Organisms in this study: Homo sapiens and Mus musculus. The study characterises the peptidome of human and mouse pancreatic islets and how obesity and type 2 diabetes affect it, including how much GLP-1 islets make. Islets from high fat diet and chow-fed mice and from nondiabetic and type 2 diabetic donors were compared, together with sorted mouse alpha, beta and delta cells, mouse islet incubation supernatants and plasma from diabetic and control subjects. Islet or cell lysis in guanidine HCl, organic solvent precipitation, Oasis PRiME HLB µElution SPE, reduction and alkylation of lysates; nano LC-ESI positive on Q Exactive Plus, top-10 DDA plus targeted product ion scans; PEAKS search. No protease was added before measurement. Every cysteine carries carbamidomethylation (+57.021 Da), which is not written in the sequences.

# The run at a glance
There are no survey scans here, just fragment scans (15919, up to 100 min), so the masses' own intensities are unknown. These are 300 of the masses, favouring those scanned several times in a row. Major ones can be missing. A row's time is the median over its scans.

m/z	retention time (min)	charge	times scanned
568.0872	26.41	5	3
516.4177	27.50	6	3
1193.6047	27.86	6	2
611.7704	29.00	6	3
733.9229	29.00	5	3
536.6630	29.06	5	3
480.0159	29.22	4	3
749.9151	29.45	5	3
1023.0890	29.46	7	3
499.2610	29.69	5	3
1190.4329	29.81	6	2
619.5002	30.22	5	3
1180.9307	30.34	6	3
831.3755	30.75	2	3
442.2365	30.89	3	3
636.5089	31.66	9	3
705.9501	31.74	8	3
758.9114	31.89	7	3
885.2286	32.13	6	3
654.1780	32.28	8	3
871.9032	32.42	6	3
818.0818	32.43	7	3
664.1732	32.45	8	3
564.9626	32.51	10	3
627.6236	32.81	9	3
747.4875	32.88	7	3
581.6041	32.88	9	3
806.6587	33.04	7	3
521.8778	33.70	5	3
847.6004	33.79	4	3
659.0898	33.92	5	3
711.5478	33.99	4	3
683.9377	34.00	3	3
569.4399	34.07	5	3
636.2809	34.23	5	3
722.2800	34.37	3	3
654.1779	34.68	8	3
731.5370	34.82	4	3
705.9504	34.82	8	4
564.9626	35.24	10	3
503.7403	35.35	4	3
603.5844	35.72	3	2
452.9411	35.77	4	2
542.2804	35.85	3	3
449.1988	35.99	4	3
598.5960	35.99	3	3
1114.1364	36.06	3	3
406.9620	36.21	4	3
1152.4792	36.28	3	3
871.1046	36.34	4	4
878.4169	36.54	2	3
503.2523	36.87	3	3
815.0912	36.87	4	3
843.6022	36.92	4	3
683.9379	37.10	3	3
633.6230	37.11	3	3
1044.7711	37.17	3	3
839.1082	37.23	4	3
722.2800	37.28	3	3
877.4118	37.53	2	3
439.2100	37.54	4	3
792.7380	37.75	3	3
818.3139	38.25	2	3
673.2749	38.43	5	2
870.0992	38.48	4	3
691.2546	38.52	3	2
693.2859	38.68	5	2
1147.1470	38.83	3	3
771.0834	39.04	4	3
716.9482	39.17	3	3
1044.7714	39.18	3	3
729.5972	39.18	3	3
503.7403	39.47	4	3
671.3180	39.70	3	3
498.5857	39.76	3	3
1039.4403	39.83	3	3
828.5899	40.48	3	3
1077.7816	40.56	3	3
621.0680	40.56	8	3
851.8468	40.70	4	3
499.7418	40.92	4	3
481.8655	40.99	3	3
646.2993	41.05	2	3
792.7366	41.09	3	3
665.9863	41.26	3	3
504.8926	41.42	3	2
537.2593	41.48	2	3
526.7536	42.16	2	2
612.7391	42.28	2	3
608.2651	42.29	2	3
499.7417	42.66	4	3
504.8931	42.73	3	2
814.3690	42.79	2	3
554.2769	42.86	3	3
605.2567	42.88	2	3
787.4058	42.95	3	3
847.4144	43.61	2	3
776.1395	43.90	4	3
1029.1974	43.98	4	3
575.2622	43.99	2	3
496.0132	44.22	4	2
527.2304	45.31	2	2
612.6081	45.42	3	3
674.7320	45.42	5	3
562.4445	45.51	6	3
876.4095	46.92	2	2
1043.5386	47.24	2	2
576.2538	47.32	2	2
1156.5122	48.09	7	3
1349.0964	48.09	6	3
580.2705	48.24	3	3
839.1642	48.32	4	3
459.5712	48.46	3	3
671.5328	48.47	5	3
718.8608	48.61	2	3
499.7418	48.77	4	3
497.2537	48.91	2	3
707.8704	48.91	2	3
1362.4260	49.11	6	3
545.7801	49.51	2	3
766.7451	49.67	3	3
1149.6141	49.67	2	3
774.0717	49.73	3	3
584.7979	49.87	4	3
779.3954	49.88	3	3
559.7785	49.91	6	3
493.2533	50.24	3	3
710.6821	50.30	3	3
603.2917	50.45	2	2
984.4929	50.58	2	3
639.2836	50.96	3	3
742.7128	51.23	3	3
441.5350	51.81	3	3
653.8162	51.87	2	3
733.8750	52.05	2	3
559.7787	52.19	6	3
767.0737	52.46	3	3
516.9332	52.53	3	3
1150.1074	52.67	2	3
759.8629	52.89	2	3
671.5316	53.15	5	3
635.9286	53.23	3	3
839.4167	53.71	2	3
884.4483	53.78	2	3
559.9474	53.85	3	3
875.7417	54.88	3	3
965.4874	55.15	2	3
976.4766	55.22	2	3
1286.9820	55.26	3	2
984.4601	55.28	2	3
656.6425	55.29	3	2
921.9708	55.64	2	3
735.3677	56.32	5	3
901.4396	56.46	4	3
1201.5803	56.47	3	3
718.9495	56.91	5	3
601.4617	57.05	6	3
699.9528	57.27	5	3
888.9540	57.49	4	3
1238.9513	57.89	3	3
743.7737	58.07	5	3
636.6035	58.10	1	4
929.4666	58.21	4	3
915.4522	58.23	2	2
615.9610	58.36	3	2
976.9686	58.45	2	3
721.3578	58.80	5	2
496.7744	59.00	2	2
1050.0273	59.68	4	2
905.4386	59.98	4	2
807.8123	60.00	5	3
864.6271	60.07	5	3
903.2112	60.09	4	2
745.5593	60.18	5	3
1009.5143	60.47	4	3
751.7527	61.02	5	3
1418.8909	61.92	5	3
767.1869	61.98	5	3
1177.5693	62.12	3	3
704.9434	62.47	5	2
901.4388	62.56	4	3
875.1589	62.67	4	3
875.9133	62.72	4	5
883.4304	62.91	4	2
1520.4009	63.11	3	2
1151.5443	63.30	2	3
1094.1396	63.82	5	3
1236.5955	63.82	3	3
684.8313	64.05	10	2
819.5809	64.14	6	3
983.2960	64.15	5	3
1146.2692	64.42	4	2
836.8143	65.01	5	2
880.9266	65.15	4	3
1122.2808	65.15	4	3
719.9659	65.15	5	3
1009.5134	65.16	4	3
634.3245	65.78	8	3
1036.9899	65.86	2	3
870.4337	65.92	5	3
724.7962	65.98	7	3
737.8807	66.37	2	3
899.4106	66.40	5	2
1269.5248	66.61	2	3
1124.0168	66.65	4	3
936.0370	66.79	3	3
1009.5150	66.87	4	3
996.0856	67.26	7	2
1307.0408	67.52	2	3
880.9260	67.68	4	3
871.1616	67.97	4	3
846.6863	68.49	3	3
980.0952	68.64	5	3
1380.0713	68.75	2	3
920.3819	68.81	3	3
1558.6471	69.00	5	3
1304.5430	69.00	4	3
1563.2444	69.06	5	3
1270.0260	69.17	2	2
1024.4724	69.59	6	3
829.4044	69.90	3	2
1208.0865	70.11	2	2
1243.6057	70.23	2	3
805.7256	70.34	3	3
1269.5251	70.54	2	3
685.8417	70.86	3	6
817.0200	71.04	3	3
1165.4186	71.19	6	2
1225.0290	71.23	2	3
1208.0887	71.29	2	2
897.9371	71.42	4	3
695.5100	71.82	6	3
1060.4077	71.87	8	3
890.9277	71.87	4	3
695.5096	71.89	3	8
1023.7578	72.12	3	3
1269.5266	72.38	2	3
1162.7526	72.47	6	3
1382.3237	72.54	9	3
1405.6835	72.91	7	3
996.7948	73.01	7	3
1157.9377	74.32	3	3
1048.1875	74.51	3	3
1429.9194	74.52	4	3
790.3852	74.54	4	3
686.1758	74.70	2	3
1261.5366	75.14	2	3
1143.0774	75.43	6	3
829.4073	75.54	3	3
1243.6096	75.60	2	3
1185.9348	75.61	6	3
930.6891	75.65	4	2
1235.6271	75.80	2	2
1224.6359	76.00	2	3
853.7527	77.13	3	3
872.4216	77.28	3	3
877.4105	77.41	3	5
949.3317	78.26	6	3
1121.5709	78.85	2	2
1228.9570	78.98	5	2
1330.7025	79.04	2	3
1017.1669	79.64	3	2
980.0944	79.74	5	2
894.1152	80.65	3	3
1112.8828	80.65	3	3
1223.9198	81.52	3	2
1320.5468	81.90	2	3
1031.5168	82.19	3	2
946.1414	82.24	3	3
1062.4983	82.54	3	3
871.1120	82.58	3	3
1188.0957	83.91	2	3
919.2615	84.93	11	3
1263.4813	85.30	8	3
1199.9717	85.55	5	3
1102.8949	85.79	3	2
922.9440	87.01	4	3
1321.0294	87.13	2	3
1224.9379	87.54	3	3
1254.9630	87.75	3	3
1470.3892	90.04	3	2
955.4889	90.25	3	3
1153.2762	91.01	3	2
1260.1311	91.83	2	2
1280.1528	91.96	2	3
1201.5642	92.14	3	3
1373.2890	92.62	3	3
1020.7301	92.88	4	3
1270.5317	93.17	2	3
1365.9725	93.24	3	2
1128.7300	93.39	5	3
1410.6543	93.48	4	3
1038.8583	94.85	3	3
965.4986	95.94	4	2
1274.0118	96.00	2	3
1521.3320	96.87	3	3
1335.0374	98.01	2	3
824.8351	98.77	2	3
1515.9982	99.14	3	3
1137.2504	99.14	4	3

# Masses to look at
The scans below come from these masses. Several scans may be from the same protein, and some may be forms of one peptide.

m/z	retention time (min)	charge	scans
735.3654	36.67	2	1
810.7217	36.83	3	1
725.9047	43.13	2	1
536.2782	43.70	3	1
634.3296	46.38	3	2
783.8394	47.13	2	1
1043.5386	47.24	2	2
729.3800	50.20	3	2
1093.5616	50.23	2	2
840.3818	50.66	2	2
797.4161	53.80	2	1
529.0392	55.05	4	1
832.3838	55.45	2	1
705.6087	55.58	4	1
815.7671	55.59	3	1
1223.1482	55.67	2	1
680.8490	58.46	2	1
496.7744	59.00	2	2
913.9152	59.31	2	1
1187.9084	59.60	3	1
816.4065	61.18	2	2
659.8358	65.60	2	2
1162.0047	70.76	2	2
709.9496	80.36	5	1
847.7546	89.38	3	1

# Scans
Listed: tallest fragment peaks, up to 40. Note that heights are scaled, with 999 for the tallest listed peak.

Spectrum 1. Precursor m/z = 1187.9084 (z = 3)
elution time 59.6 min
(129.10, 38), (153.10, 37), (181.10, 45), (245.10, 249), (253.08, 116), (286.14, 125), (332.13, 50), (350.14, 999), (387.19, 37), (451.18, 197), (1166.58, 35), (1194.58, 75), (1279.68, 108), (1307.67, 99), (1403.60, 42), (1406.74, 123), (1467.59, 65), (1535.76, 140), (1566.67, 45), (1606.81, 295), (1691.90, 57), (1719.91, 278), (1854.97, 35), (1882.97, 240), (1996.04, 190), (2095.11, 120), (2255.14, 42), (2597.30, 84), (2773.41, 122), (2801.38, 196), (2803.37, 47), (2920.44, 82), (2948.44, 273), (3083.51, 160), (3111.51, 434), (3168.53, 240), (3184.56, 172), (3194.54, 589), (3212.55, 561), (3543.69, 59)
Assigned peaks: none made
Peptide: none found

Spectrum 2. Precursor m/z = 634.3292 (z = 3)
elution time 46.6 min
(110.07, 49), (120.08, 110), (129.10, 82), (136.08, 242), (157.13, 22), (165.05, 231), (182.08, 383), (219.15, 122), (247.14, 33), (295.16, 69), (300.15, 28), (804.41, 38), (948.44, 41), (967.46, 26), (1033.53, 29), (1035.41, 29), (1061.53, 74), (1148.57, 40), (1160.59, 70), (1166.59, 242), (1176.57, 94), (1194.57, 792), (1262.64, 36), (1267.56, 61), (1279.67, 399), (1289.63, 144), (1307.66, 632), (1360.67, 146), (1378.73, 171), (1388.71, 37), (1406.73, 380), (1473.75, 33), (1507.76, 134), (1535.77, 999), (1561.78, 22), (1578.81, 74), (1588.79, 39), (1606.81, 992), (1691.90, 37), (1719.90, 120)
Assigned peaks:
110.07,Imm-H
120.08,Imm-F
136.08,Imm-Y
182.08,y1
219.15,a2
247.14,b2
295.16,y2
300.15,int VEA
1176.57,b10-H2O
1279.67,a11
1307.66,b11
1378.73,a12
1388.71,b12-H2O
1406.73,b12
1535.77,b13
1578.81,a14
1588.79,b14-H2O
1606.81,b14
1691.90,a15
1719.90,b15
Peptide: FVKQHLCGSHLVEALY
Confidence: fairly confident

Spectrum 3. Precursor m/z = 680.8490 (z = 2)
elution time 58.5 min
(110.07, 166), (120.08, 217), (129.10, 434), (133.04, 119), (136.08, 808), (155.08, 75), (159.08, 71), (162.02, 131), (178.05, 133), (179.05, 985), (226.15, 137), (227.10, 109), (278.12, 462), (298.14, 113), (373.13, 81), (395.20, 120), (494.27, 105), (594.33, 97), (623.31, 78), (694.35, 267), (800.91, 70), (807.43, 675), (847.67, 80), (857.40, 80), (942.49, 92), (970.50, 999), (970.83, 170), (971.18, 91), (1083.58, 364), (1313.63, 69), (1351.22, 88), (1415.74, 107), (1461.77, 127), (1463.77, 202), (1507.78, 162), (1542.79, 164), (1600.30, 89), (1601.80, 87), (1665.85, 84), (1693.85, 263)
Assigned peaks:
110.07,Imm-H
133.04,Imm-C(cam)
136.08,Imm-Y
179.05,y1
278.12,y2
395.20,b4
494.27,b5
623.31,b6
694.35,b7
807.43,b8
970.50,b9
1083.58,b10
Peptide: GSHLVEALYLVC
Confidence: confident

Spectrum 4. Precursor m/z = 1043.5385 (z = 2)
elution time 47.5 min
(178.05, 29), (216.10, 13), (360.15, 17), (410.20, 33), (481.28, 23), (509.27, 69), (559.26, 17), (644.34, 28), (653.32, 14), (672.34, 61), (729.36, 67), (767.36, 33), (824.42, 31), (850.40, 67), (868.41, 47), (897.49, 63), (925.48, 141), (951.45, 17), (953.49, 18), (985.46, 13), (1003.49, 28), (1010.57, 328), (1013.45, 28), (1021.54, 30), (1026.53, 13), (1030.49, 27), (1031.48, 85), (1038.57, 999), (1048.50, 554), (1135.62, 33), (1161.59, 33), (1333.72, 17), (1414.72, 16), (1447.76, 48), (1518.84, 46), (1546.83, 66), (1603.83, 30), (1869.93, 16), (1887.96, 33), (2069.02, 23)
Assigned peaks:
216.10,int TN
360.15,int GSNT
410.20,int PPTN
509.27,int PPTNV
559.26,b5
644.34,a6
672.34,b6
729.36,b7
897.49,a9
925.48,b9
951.45,y9
953.49,b19^2
1010.57,a10
1021.54,b10-NH3
1030.49,y10-H2O
1031.48,y10-NH3
1038.57,b10
1048.50,y10
1135.62,b11
1161.59,y11
1333.72,b13
1414.72,y14
1447.76,b14
1518.84,a15
1546.83,b15
1603.83,b16
1887.96,b19-H2O
Peptide: RSSNNLGPVLPPTNVGSNTY-[-0.9840]
Confidence: confident

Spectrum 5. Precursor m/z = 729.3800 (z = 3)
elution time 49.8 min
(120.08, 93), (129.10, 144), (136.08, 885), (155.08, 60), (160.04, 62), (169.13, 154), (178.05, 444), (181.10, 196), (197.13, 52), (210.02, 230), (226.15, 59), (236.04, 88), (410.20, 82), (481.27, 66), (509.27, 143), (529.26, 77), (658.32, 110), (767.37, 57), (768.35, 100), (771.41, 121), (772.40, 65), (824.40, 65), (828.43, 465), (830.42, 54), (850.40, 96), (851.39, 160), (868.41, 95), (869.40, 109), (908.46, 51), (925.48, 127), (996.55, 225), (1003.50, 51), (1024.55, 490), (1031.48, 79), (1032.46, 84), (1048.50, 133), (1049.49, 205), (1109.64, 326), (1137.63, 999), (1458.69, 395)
Assigned peaks:
136.08,Imm-Y
155.08,int GP
169.13,int PV-CO
197.13,int PV
410.20,int PPTN
509.27,int PPTNV
658.32,b6
771.41,b7
828.43,b8
925.48,b9
996.55,a10
1024.55,b10
1031.48,y10-H2O
1032.46,y10-NH3
1049.49,y10
1109.64,a11
1137.63,b11
Peptide: VRSSNNLGPVLPPTNVGSNTY
Confidence: fairly confident

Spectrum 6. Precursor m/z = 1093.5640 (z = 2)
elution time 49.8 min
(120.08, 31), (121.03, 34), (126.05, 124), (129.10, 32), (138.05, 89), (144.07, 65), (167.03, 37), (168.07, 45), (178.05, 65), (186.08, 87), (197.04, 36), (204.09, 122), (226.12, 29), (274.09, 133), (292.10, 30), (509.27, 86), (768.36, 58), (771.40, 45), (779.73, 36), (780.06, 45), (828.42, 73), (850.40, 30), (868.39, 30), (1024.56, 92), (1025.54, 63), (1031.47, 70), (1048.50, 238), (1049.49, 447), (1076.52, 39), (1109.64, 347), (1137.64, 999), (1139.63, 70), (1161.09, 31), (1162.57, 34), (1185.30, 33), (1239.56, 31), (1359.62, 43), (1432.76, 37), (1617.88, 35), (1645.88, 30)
The same neutral mass as scan 5, in a different charge state and at about the same time. Recurring here: scan 5's b7, b8, b10, b11 and y10.
Assigned peaks:
771.40,b7
828.42,b8
1024.56,b10
1031.47,y10-H2O
1049.49,y10
1109.64,a11
1137.64,b11
1162.57,y11
1432.76,b14
1645.88,b16
Peptide: VRSSNNLGPVLPPTNVGSNTY
Confidence: fairly confident

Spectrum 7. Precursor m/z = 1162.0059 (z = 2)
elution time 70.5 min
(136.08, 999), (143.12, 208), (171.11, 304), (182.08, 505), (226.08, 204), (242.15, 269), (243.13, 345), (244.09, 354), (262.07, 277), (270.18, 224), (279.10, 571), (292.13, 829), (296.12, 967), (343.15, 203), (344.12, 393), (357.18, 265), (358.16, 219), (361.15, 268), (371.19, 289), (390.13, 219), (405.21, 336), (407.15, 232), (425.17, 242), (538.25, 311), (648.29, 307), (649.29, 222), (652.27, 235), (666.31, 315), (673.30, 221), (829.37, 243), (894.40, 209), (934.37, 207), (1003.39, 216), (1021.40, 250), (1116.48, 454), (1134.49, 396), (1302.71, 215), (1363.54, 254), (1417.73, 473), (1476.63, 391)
Assigned peaks:
136.08,Imm-Y
143.12,a2
171.11,b2
182.08,y1
242.15,int QL
243.13,int LE
244.09,int DQ
270.18,b3
279.10,y2-NH3
292.13,int YQ
296.12,y2
357.18,int LEN
361.15,int SIC
371.19,int QLE
405.21,int LYQ
407.15,y3-H2O
425.17,y3
538.25,y4
648.29,y5-H2O
649.29,y5-NH3
666.31,y5
673.30,b6
829.37,y6
934.37,b8
1003.39,b9-H2O
1021.40,b9
1116.48,b10-H2O
1134.49,b10
1363.54,b12-H2O
1476.63,b13-H2O
Peptide: GIVDQCCTSICSLYQLENY
Confidence: confident

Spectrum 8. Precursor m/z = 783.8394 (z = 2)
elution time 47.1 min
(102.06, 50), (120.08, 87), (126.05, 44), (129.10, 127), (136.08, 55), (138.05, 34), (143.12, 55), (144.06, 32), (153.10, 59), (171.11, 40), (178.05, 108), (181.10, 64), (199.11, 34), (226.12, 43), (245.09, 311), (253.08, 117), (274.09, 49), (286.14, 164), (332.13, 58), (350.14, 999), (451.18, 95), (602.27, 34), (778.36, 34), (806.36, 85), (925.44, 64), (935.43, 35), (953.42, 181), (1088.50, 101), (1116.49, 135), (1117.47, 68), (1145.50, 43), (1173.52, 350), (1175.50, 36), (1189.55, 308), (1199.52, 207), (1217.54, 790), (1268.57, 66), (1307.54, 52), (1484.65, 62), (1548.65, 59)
Assigned peaks:
102.06,Imm-E
120.08,Imm-F
136.08,Imm-Y
171.11,int TP-CO
181.10,int TP-H2O
199.11,int TP
245.09,int PM[+15.9949]
253.08,y2
286.14,y3-CH4SO
332.13,y3-H2O
350.14,y3
451.18,y4
602.27,b5
806.36,b7
925.44,a8
953.42,b8
1088.50,a9
1116.49,b9
1189.55,a10
1199.52,b10-H2O
1217.54,b10
Peptide: VCGERGFFYTPM[+15.9949]S
Confidence: confident

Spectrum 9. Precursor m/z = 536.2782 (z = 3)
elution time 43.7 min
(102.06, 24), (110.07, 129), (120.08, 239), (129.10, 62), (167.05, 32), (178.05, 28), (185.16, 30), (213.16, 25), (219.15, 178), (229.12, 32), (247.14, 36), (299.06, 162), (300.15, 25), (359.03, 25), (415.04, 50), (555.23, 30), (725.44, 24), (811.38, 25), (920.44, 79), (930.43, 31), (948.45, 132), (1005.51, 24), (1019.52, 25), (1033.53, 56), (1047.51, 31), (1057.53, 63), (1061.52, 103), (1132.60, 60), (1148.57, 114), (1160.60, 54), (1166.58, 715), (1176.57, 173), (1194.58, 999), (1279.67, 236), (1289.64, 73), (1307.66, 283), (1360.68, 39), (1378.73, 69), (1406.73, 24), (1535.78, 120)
Assigned peaks:
102.06,a1
110.07,Imm-H
185.16,int VL-CO
213.16,int VL
300.15,b3
1019.52,a9
1047.51,b9
1057.53,y9
1148.57,b10
1176.57,y10-H2O
1194.58,y10
1289.64,y11-H2O
1307.66,y11
1406.73,y12
Peptide: EAVLHDPERTQLQA
Confidence: fairly confident

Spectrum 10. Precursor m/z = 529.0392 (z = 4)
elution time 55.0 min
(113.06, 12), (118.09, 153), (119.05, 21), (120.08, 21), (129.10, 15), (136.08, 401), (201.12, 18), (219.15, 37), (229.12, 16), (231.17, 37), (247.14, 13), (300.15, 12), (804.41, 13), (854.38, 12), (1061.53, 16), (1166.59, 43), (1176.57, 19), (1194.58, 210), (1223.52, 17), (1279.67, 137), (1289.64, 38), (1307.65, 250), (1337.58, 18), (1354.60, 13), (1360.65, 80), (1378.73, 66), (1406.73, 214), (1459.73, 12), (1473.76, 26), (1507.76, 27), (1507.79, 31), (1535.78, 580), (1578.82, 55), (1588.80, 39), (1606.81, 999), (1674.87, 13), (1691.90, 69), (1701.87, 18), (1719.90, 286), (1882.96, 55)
Relative to scan 2, this peptide measures about 212.16 Da heavier. Shared peaks include that scan's b2, b11, b12, b13, b14 and b15.
Assigned peaks:
118.09,y1
120.08,Imm-F
136.08,Imm-Y
201.12,int VE-CO
219.15,a2
229.12,int VE
231.17,y2
247.14,b2
300.15,int VEA
1166.59,a10
1176.57,b10-H2O
1194.58,b10
1279.67,a11
1289.64,b11-H2O
1307.65,b11
1378.73,a12
1406.73,b12
1473.76,y13
1535.78,b13
1578.82,a14
1588.80,b14-H2O
1606.81,b14
1691.90,a15
1719.90,b15
1882.96,b16
Peptide: FVKQHLCGSHLVEALYLV
Confidence: confident

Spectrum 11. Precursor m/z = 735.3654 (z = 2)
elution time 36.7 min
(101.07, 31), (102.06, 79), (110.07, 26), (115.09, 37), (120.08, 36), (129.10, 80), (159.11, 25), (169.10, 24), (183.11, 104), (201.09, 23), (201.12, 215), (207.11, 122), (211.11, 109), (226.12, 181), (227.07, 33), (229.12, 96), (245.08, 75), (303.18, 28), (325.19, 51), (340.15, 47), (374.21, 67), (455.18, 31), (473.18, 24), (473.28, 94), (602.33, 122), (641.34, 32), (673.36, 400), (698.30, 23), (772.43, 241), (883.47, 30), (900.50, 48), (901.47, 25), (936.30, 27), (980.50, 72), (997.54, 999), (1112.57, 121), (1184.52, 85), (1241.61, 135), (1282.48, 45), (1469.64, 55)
Assigned peaks:
101.07,Imm-Q
102.06,Imm-E
201.12,a2
211.11,b2-H2O
229.12,b2
340.15,b3-H2O
673.36,y5
698.30,b6
772.43,y6
883.47,y7-H2O
901.47,y7
1112.57,y9
1241.61,y10
Peptide: DLEPNEVRLEQQ
Confidence: fairly confident
Other candidates: DLEPNEVLREQQ [doubtful]
The peaks leave doubt about the order of one residue pair.

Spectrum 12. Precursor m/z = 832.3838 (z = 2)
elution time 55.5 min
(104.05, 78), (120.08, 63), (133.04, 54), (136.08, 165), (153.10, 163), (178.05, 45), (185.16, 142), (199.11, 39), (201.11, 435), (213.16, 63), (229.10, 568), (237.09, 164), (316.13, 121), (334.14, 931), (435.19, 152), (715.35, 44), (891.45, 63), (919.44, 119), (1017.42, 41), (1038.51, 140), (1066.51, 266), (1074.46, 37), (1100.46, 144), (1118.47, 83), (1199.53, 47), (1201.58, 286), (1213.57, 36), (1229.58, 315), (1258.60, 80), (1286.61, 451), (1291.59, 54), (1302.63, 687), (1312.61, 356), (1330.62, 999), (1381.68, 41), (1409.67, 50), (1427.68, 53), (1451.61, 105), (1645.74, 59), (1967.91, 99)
Assigned peaks:
104.05,Imm-M
120.08,Imm-F
133.04,Imm-C(cam)
136.08,Imm-Y
185.16,a2
199.11,int TP
201.11,int PM-CO
213.16,b2
229.10,int PM
237.09,y2
316.13,y3-H2O
334.14,y3
435.19,y4
715.35,b6
891.45,a8
919.44,b8
1066.51,b9
1201.58,a10
1229.58,b10
1291.59,y11
1302.63,a11
1312.61,b11-H2O
1330.62,b11
1409.67,b12-H2O
1427.68,b12
1451.61,y12
Peptide: LVCGERGFFYTPMS
Confidence: confident

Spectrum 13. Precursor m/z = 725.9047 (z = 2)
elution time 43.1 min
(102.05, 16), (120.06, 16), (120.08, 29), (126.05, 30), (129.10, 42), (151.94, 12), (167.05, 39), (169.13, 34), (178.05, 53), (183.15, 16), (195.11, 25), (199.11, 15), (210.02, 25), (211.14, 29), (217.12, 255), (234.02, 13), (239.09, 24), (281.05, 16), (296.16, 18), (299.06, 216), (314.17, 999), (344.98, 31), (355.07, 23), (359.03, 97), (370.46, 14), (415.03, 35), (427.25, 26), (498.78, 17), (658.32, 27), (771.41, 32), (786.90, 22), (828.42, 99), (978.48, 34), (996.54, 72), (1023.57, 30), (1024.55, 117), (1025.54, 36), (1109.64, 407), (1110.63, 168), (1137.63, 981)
Against scan 6, the neutral mass is about 735.32 Da lighter. The peaks in common include scan 6's b7, b8, b10 and b11. Shifted by that mass: scan 6's y10 to 314.17 (y3 here), y11 to 427.25 (y4 here).
Assigned peaks:
102.05,y1-H2O
120.06,y1
183.15,int LP-CO
195.11,int PP
199.11,y2-H2O
211.14,int LP
217.12,y2
296.16,y3-H2O
314.17,y3
427.25,y4
658.32,b6
771.41,b7
828.42,b8
1024.55,b10
1137.63,b11
Peptide: VRSSNNLGPVLPPT
Confidence: confident

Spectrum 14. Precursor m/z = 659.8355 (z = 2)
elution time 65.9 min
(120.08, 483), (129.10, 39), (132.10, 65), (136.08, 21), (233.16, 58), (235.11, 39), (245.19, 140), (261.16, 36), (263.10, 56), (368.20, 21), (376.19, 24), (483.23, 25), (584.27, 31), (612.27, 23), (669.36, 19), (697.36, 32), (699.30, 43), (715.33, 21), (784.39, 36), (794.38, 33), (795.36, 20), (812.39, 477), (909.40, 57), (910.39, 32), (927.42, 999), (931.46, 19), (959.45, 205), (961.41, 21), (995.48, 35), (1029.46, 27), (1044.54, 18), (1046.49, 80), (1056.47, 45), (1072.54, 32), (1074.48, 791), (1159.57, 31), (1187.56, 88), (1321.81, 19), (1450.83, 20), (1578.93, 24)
Assigned peaks:
120.08,Imm-F
132.10,y1
233.16,int FL-CO
235.11,int DF-CO
245.19,y2
261.16,int FL
263.10,int DF
368.20,int PNR
376.19,int LDF
483.23,b4
584.27,a5
612.27,b5
697.36,int PNRESL
699.30,b6
784.39,a7
794.38,b7-H2O
795.36,b7-NH3
812.39,b7
909.40,b8-H2O
910.39,b8-NH3
927.42,b8
1046.49,a9
1056.47,b9-H2O
1074.48,b9
1159.57,a10
1187.56,b10
Peptide: DPNRESLDFLL
Confidence: confident

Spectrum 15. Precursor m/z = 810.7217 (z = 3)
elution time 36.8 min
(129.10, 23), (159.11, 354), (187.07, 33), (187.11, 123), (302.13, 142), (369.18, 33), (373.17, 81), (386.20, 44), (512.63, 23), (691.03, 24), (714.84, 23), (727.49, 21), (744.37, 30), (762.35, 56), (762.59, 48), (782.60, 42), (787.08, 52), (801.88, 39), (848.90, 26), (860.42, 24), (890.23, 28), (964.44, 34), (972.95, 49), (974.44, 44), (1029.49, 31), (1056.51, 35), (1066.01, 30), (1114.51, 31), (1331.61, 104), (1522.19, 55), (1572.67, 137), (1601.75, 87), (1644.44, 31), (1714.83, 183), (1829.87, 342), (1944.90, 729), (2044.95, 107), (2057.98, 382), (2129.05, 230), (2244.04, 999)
Assigned peaks:
159.11,a2
187.07,int DA
187.11,b2
302.13,b3
369.18,int SSPP
373.17,b4
386.20,y4
848.90,b17-H2O^2
860.42,y9
964.44,y19-NH3^2
972.95,y19^2
1029.49,y20^2
1056.51,y21-NH3^2
1331.61,y14
1601.75,y16
1714.83,y17
1829.87,y18
1944.90,y19
2044.95,b20
2057.98,y20
2244.04,y22
Peptide: SVDALDDINRPGSTESGRSSPPSS-[-0.9840]
Confidence: fairly confident

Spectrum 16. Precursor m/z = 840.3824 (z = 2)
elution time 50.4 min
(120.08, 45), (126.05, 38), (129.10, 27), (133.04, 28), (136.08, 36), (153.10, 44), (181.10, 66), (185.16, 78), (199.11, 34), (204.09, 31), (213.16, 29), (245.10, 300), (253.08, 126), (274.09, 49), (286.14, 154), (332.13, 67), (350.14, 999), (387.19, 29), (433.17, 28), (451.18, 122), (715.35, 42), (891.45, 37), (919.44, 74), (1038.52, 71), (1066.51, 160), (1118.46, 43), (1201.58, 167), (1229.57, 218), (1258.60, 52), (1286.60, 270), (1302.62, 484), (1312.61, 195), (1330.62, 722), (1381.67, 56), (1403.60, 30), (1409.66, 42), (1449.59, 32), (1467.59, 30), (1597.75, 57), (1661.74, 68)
Relative to scan 12, the neutral mass is about 16.00 Da heavier. The peaks in common include scan 12's b2, b6, b8, b9, b10 and b11. Moved by the same mass: that scan's y2 to 253.08, y3 to 350.14, y4 to 451.18, y12 to 1467.59.
Assigned peaks:
120.08,Imm-F
133.04,Imm-C(cam)
136.08,Imm-Y
181.10,int TP-H2O
185.16,a2
199.11,int TP
213.16,b2
245.10,int PM[+15.9949]
253.08,y2
286.14,y3-CH4SO
332.13,y3-H2O
350.14,y3
387.19,y4-CH4SO
433.17,y4-H2O
451.18,y4
715.35,b6
891.45,a8
919.44,b8
1038.52,a9
1066.51,b9
1201.58,a10
1229.57,b10
1302.62,a11
1312.61,b11-H2O
1330.62,b11
1403.60,y12-CH4SO
1409.66,b12-H2O
1449.59,y12-H2O
1467.59,y12
Peptide: LVCGERGFFYTPM[+15.9949]S
Confidence: confident

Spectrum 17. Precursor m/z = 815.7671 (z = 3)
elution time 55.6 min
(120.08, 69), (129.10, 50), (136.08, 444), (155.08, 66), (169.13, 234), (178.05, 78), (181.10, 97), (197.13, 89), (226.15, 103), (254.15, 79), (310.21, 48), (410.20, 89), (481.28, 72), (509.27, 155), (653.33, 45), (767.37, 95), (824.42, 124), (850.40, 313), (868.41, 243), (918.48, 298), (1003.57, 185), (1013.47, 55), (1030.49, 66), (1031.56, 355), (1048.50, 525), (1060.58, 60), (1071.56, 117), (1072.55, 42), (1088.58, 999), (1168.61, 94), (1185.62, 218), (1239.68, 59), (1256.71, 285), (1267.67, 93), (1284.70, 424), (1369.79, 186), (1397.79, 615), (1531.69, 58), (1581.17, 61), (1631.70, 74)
Relative to scan 4, this peptide measures about 359.22 Da heavier. Shared peaks include scan 4's y10. Shifted by that mass: that scan's b5 to 918.48 (b8 here), b6 to 1031.56 (b9 here), b7 to 1088.58 (b10 here), b9 to 1284.70 (b12 here), b10 to 1397.79 (b13 here).
Assigned peaks:
120.08,Imm-F
136.08,Imm-Y
155.08,int GP
169.13,int PV-CO
181.10,y1
197.13,int PV
254.15,int GPV
310.21,int PVL
410.20,int PPTN
509.27,int PPTNV
918.48,b8
1003.57,a9
1030.49,y10-H2O
1031.56,b9
1048.50,y10
1071.56,b10-NH3
1088.58,b10
1168.61,b11-NH3
1256.71,a12
1267.67,b12-NH3
1284.70,b12
1369.79,a13
1397.79,b13
Peptide: FLVRSSNNLGPVLPPTNVGSNTY-[-0.9840]
Confidence: fairly confident

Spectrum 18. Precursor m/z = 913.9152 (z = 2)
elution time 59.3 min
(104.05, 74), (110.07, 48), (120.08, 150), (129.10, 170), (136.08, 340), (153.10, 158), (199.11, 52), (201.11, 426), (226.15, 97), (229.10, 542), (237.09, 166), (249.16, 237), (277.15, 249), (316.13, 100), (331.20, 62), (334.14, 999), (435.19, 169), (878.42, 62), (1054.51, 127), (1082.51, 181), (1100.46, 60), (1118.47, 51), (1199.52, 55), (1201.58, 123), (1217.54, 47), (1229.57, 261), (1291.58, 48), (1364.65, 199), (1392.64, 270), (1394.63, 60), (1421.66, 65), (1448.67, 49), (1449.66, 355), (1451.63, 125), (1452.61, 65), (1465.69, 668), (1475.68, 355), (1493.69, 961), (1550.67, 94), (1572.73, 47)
Relative to scan 12, this peptide measures about 163.06 Da heavier. Recurring here: scan 12's y2, y3, y4 and y11. Shifted by that mass: scan 12's b6 to 878.42 (b7 here), b8 to 1082.51 (b9 here), b9 to 1229.57 (b10 here), b10 to 1392.64 (b11 here), b11 to 1493.69 (b12 here).
Assigned peaks:
104.05,Imm-M
120.08,Imm-F
136.08,Imm-Y
199.11,int TP
201.11,int PM-CO
229.10,int PM
237.09,y2
249.16,a2
277.15,b2
316.13,y3-H2O
334.14,y3
435.19,y4
878.42,b7
1054.51,a9
1082.51,b9
1201.58,a10
1217.54,y10-NH3
1229.57,b10
1291.58,y11
1364.65,a11
1392.64,b11
1465.69,a12
1475.68,b12-H2O
1493.69,b12
1550.67,y13
1572.73,b13-H2O
Peptide: YLVCGERGFFYTPMS
Confidence: confident

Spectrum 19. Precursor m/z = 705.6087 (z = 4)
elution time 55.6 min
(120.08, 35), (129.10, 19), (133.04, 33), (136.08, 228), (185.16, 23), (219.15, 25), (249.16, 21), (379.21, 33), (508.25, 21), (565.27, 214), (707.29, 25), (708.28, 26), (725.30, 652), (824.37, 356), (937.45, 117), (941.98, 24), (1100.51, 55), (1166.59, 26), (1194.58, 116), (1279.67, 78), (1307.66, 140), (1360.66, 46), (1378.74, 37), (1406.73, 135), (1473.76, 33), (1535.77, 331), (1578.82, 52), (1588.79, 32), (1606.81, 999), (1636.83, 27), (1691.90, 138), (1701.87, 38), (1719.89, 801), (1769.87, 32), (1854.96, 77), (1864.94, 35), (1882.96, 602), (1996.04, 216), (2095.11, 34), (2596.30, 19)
Relative to scan 10, the neutral mass is about 706.28 Da heavier. Shared peaks include scan 10's b10, b11, b12, b13, b14, b15 and b16. Shifted by that mass: that scan's y1 to 824.37 (y7 here), y2 to 937.45 (y8 here).
Assigned peaks:
120.08,Imm-F
133.04,Imm-C(cam)
136.08,Imm-Y
219.15,a2
379.21,y3
508.25,y4
565.27,y5
707.29,y6-H2O
708.28,y6-NH3
725.30,y6
824.37,y7
937.45,y8
941.98,b16^2
1100.51,y9
1166.59,a10
1194.58,b10
1279.67,a11
1307.66,b11
1378.74,a12
1406.73,b12
1535.77,b13
1578.82,a14
1588.79,b14-H2O
1606.81,b14
1691.90,a15
1701.87,b15-H2O
1719.89,b15
1854.96,a16
1864.94,b16-H2O
1882.96,b16
1996.04,b17
2095.11,b18
Peptide: FVKQHLCGSHLVEALYLVCGERGF
Confidence: confident

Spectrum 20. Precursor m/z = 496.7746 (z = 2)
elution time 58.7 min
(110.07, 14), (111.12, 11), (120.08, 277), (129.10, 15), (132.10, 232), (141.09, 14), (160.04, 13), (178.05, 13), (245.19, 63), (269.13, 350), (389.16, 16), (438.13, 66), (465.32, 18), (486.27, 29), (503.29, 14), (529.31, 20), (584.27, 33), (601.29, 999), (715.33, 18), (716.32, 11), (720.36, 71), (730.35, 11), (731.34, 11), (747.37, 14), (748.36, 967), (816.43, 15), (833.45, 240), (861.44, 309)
Against scan 14, the neutral mass is about 326.12 Da lighter. Shared peaks include scan 14's y1 and y2. Moved by the same mass: that scan's b7 to 486.27 (b4 here), b8 to 601.29 (b5 here), b9 to 748.36 (b6 here), b10 to 861.44 (b7 here).
Assigned peaks:
120.08,Imm-F
132.10,y1
245.19,y2
486.27,b4
584.27,b5-NH3
601.29,b5
720.36,a6
730.35,b6-H2O
731.34,b6-NH3
748.36,b6
833.45,a7
861.44,b7
Peptide: RESLDFLL
Confidence: fairly confident

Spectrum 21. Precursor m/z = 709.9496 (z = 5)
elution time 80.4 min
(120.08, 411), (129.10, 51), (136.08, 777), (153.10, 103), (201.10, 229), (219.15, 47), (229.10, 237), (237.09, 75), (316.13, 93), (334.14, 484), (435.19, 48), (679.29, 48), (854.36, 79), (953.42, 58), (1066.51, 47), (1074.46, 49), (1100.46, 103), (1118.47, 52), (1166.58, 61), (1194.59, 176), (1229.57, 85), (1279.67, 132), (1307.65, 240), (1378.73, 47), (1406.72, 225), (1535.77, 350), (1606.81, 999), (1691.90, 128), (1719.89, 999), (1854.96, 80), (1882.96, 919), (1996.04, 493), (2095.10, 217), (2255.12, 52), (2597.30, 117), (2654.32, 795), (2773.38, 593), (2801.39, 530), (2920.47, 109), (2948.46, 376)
Assigned peaks: none made
Peptide: no peptide assigned

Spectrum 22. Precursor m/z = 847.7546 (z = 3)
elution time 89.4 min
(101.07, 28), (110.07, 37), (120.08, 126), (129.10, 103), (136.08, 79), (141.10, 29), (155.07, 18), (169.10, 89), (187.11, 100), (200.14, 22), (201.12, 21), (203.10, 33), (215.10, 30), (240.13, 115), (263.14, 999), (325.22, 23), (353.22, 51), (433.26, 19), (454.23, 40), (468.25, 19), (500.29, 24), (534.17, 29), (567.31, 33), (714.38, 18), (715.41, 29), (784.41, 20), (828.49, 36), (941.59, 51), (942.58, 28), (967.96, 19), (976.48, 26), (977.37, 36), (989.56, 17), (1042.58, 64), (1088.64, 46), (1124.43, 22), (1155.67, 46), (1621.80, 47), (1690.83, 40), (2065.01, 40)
Assigned peaks:
120.08,Imm-F
141.10,int PA-CO
169.10,int PA
187.11,a2
215.10,b2
240.13,int PAA
263.14,y2
353.22,int PAAL
454.23,b5
500.29,int PAALF
567.31,b6
714.38,b7
1042.58,b10
1155.67,b11
Peptide: DVPAALFSKLLFTDDSDSENLPF
Confidence: fairly confident

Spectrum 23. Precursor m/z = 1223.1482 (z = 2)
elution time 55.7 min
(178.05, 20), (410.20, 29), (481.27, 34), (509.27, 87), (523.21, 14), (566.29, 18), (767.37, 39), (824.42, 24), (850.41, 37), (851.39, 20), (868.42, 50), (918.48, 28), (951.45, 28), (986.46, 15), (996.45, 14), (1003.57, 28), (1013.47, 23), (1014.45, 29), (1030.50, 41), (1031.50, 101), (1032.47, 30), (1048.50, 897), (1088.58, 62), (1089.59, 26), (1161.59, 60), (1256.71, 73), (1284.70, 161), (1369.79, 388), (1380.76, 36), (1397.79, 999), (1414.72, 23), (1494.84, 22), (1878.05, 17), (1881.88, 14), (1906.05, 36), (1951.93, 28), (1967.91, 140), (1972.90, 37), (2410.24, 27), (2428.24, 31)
Same neutral mass as scan 17, at another charge and at about the same time. The peaks in common include scan 17's b8, b10, b12, b13 and y10.
Assigned peaks:
410.20,int PPTN
509.27,int PPTNV
523.21,y5-NH3
566.29,int PPTNVG
918.48,b8
951.45,y9
1030.50,y10-H2O
1048.50,y10
1088.58,b10
1161.59,y11
1256.71,a12
1284.70,b12
1369.79,a13
1380.76,b13-NH3
1397.79,b13
1414.72,y14
1494.84,b14
1878.05,a18
1906.05,b18
Peptide: FLVRSSNNLGPVLPPTNVGSNTY-[-0.9840]
Confidence: fairly confident

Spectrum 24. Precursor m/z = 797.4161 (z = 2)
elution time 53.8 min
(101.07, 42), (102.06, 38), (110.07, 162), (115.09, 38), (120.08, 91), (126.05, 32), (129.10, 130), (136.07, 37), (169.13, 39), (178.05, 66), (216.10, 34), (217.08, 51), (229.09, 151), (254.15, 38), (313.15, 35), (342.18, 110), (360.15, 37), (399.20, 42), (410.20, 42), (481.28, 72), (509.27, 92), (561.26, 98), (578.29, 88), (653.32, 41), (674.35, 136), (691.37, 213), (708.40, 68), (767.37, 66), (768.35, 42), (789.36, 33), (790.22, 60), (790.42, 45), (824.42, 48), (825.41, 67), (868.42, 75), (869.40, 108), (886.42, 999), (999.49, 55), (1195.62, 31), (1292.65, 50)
Assigned peaks:
102.06,y1-H2O
216.10,y2-H2O
217.08,y2-NH3
229.09,b2
254.15,int GPV
313.15,int PTN
342.18,b3
360.15,y4-H2O
399.20,b4
410.20,int PPTN
509.27,int PPTNV
578.29,b6-NH3
691.37,b7-NH3
708.40,b7
789.36,y8
868.42,y9-H2O
869.40,y9-NH3
886.42,y9
999.49,y10
1195.62,y12
Peptide: NNLGPVLPPTNVGSNT
Confidence: fairly confident

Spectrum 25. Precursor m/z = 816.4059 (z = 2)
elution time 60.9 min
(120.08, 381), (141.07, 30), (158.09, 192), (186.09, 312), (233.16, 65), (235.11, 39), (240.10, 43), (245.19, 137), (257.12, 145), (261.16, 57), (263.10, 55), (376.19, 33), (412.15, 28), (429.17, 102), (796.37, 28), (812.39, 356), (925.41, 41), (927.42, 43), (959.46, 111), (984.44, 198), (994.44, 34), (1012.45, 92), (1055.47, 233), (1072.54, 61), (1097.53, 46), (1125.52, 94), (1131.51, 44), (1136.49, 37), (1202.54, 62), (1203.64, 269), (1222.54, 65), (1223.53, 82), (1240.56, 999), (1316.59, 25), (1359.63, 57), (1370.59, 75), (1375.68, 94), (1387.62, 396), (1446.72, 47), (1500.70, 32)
Against scan 14, this peptide measures about 313.14 Da heavier. Shared peaks include that scan's y2. Moved by the same mass: that scan's b4 to 796.37 (b8 here), b5 to 925.41 (b9 here), b6 to 1012.45 (b10 here), b7 to 1125.52 (b11 here), b8 to 1240.56 (b12 here).
Assigned peaks:
120.08,Imm-F
158.09,a2
186.09,b2
233.16,int FL-CO
235.11,int DF-CO
240.10,b3-NH3
245.19,y2
257.12,b3
261.16,int FL
263.10,int DF
376.19,int LDF
412.15,b5-NH3
429.17,b5
796.37,b8
925.41,b9
994.44,b10-H2O
1012.45,b10
1097.53,a11
1125.52,b11
1203.64,y10
1222.54,b12-H2O
1223.53,b12-NH3
1240.56,b12
1359.63,a13
1370.59,b13-NH3
1375.68,y12
1387.62,b13
1446.72,y13
1500.70,b14
Peptide: NAAGDPNRESLDFLL
Confidence: confident

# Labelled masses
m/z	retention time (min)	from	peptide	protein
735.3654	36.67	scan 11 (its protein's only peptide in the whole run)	DLEPNEVRLEQQ	Xab2 (rests on one peptide)
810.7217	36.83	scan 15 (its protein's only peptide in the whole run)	SVDALDDINRPGSTESGRSSPPSS-[-0.9840]	Lsr (rests on one peptide)
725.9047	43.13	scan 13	VRSSNNLGPVLPPT	Iapp
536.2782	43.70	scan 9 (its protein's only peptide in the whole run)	EAVLHDPERTQLQA	Zfp790 (rests on one peptide)
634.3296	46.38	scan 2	FVKQHLCGSHLVEALY	Ins2
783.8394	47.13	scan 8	VCGERGFFYTPM[+15.9949]S	Ins2
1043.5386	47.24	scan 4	RSSNNLGPVLPPTNVGSNTY-[-0.9840]	Iapp
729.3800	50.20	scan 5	VRSSNNLGPVLPPTNVGSNTY	Iapp
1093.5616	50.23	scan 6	VRSSNNLGPVLPPTNVGSNTY	Iapp
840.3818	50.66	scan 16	LVCGERGFFYTPM[+15.9949]S	Ins2
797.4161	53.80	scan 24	NNLGPVLPPTNVGSNT	Iapp
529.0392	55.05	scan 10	FVKQHLCGSHLVEALYLV	Ins2
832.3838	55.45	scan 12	LVCGERGFFYTPMS	Ins2
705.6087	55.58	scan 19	FVKQHLCGSHLVEALYLVCGERGF	Ins2
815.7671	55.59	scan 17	FLVRSSNNLGPVLPPTNVGSNTY-[-0.9840]	Iapp
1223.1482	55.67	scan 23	FLVRSSNNLGPVLPPTNVGSNTY-[-0.9840]	Iapp
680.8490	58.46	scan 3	GSHLVEALYLVC	Ins2 (or a close relative)
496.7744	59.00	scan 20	RESLDFLL	Iapp
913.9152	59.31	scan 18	YLVCGERGFFYTPMS	Ins2
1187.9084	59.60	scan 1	unknown	-
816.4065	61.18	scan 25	NAAGDPNRESLDFLL	Iapp
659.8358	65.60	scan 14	DPNRESLDFLL	Iapp
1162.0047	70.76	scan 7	GIVDQCCTSICSLYQLENY	Ins2 (or a close relative)
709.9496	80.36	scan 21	unknown	-
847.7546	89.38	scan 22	DVPAALFSKLLFTDDSDSENLPF	Pyy

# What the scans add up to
- Scans 2, 3, 7, 8, 10, 12, 16, 18 and 19: 8 peptides of Insulin-2 (Ins2, P01326, Mus musculus). These scans cover residues 25-54 and 90-108 of its 110 residues. 2 of the peptides could also come from a close relative.
- Scans 4, 5, 6, 13, 14, 17, 20, 23, 24 and 25: 8 peptides of Islet amyloid polypeptide (Iapp, P12968, Mus musculus). These scans cover residues 52-74 and 78-92 of its 93 residues.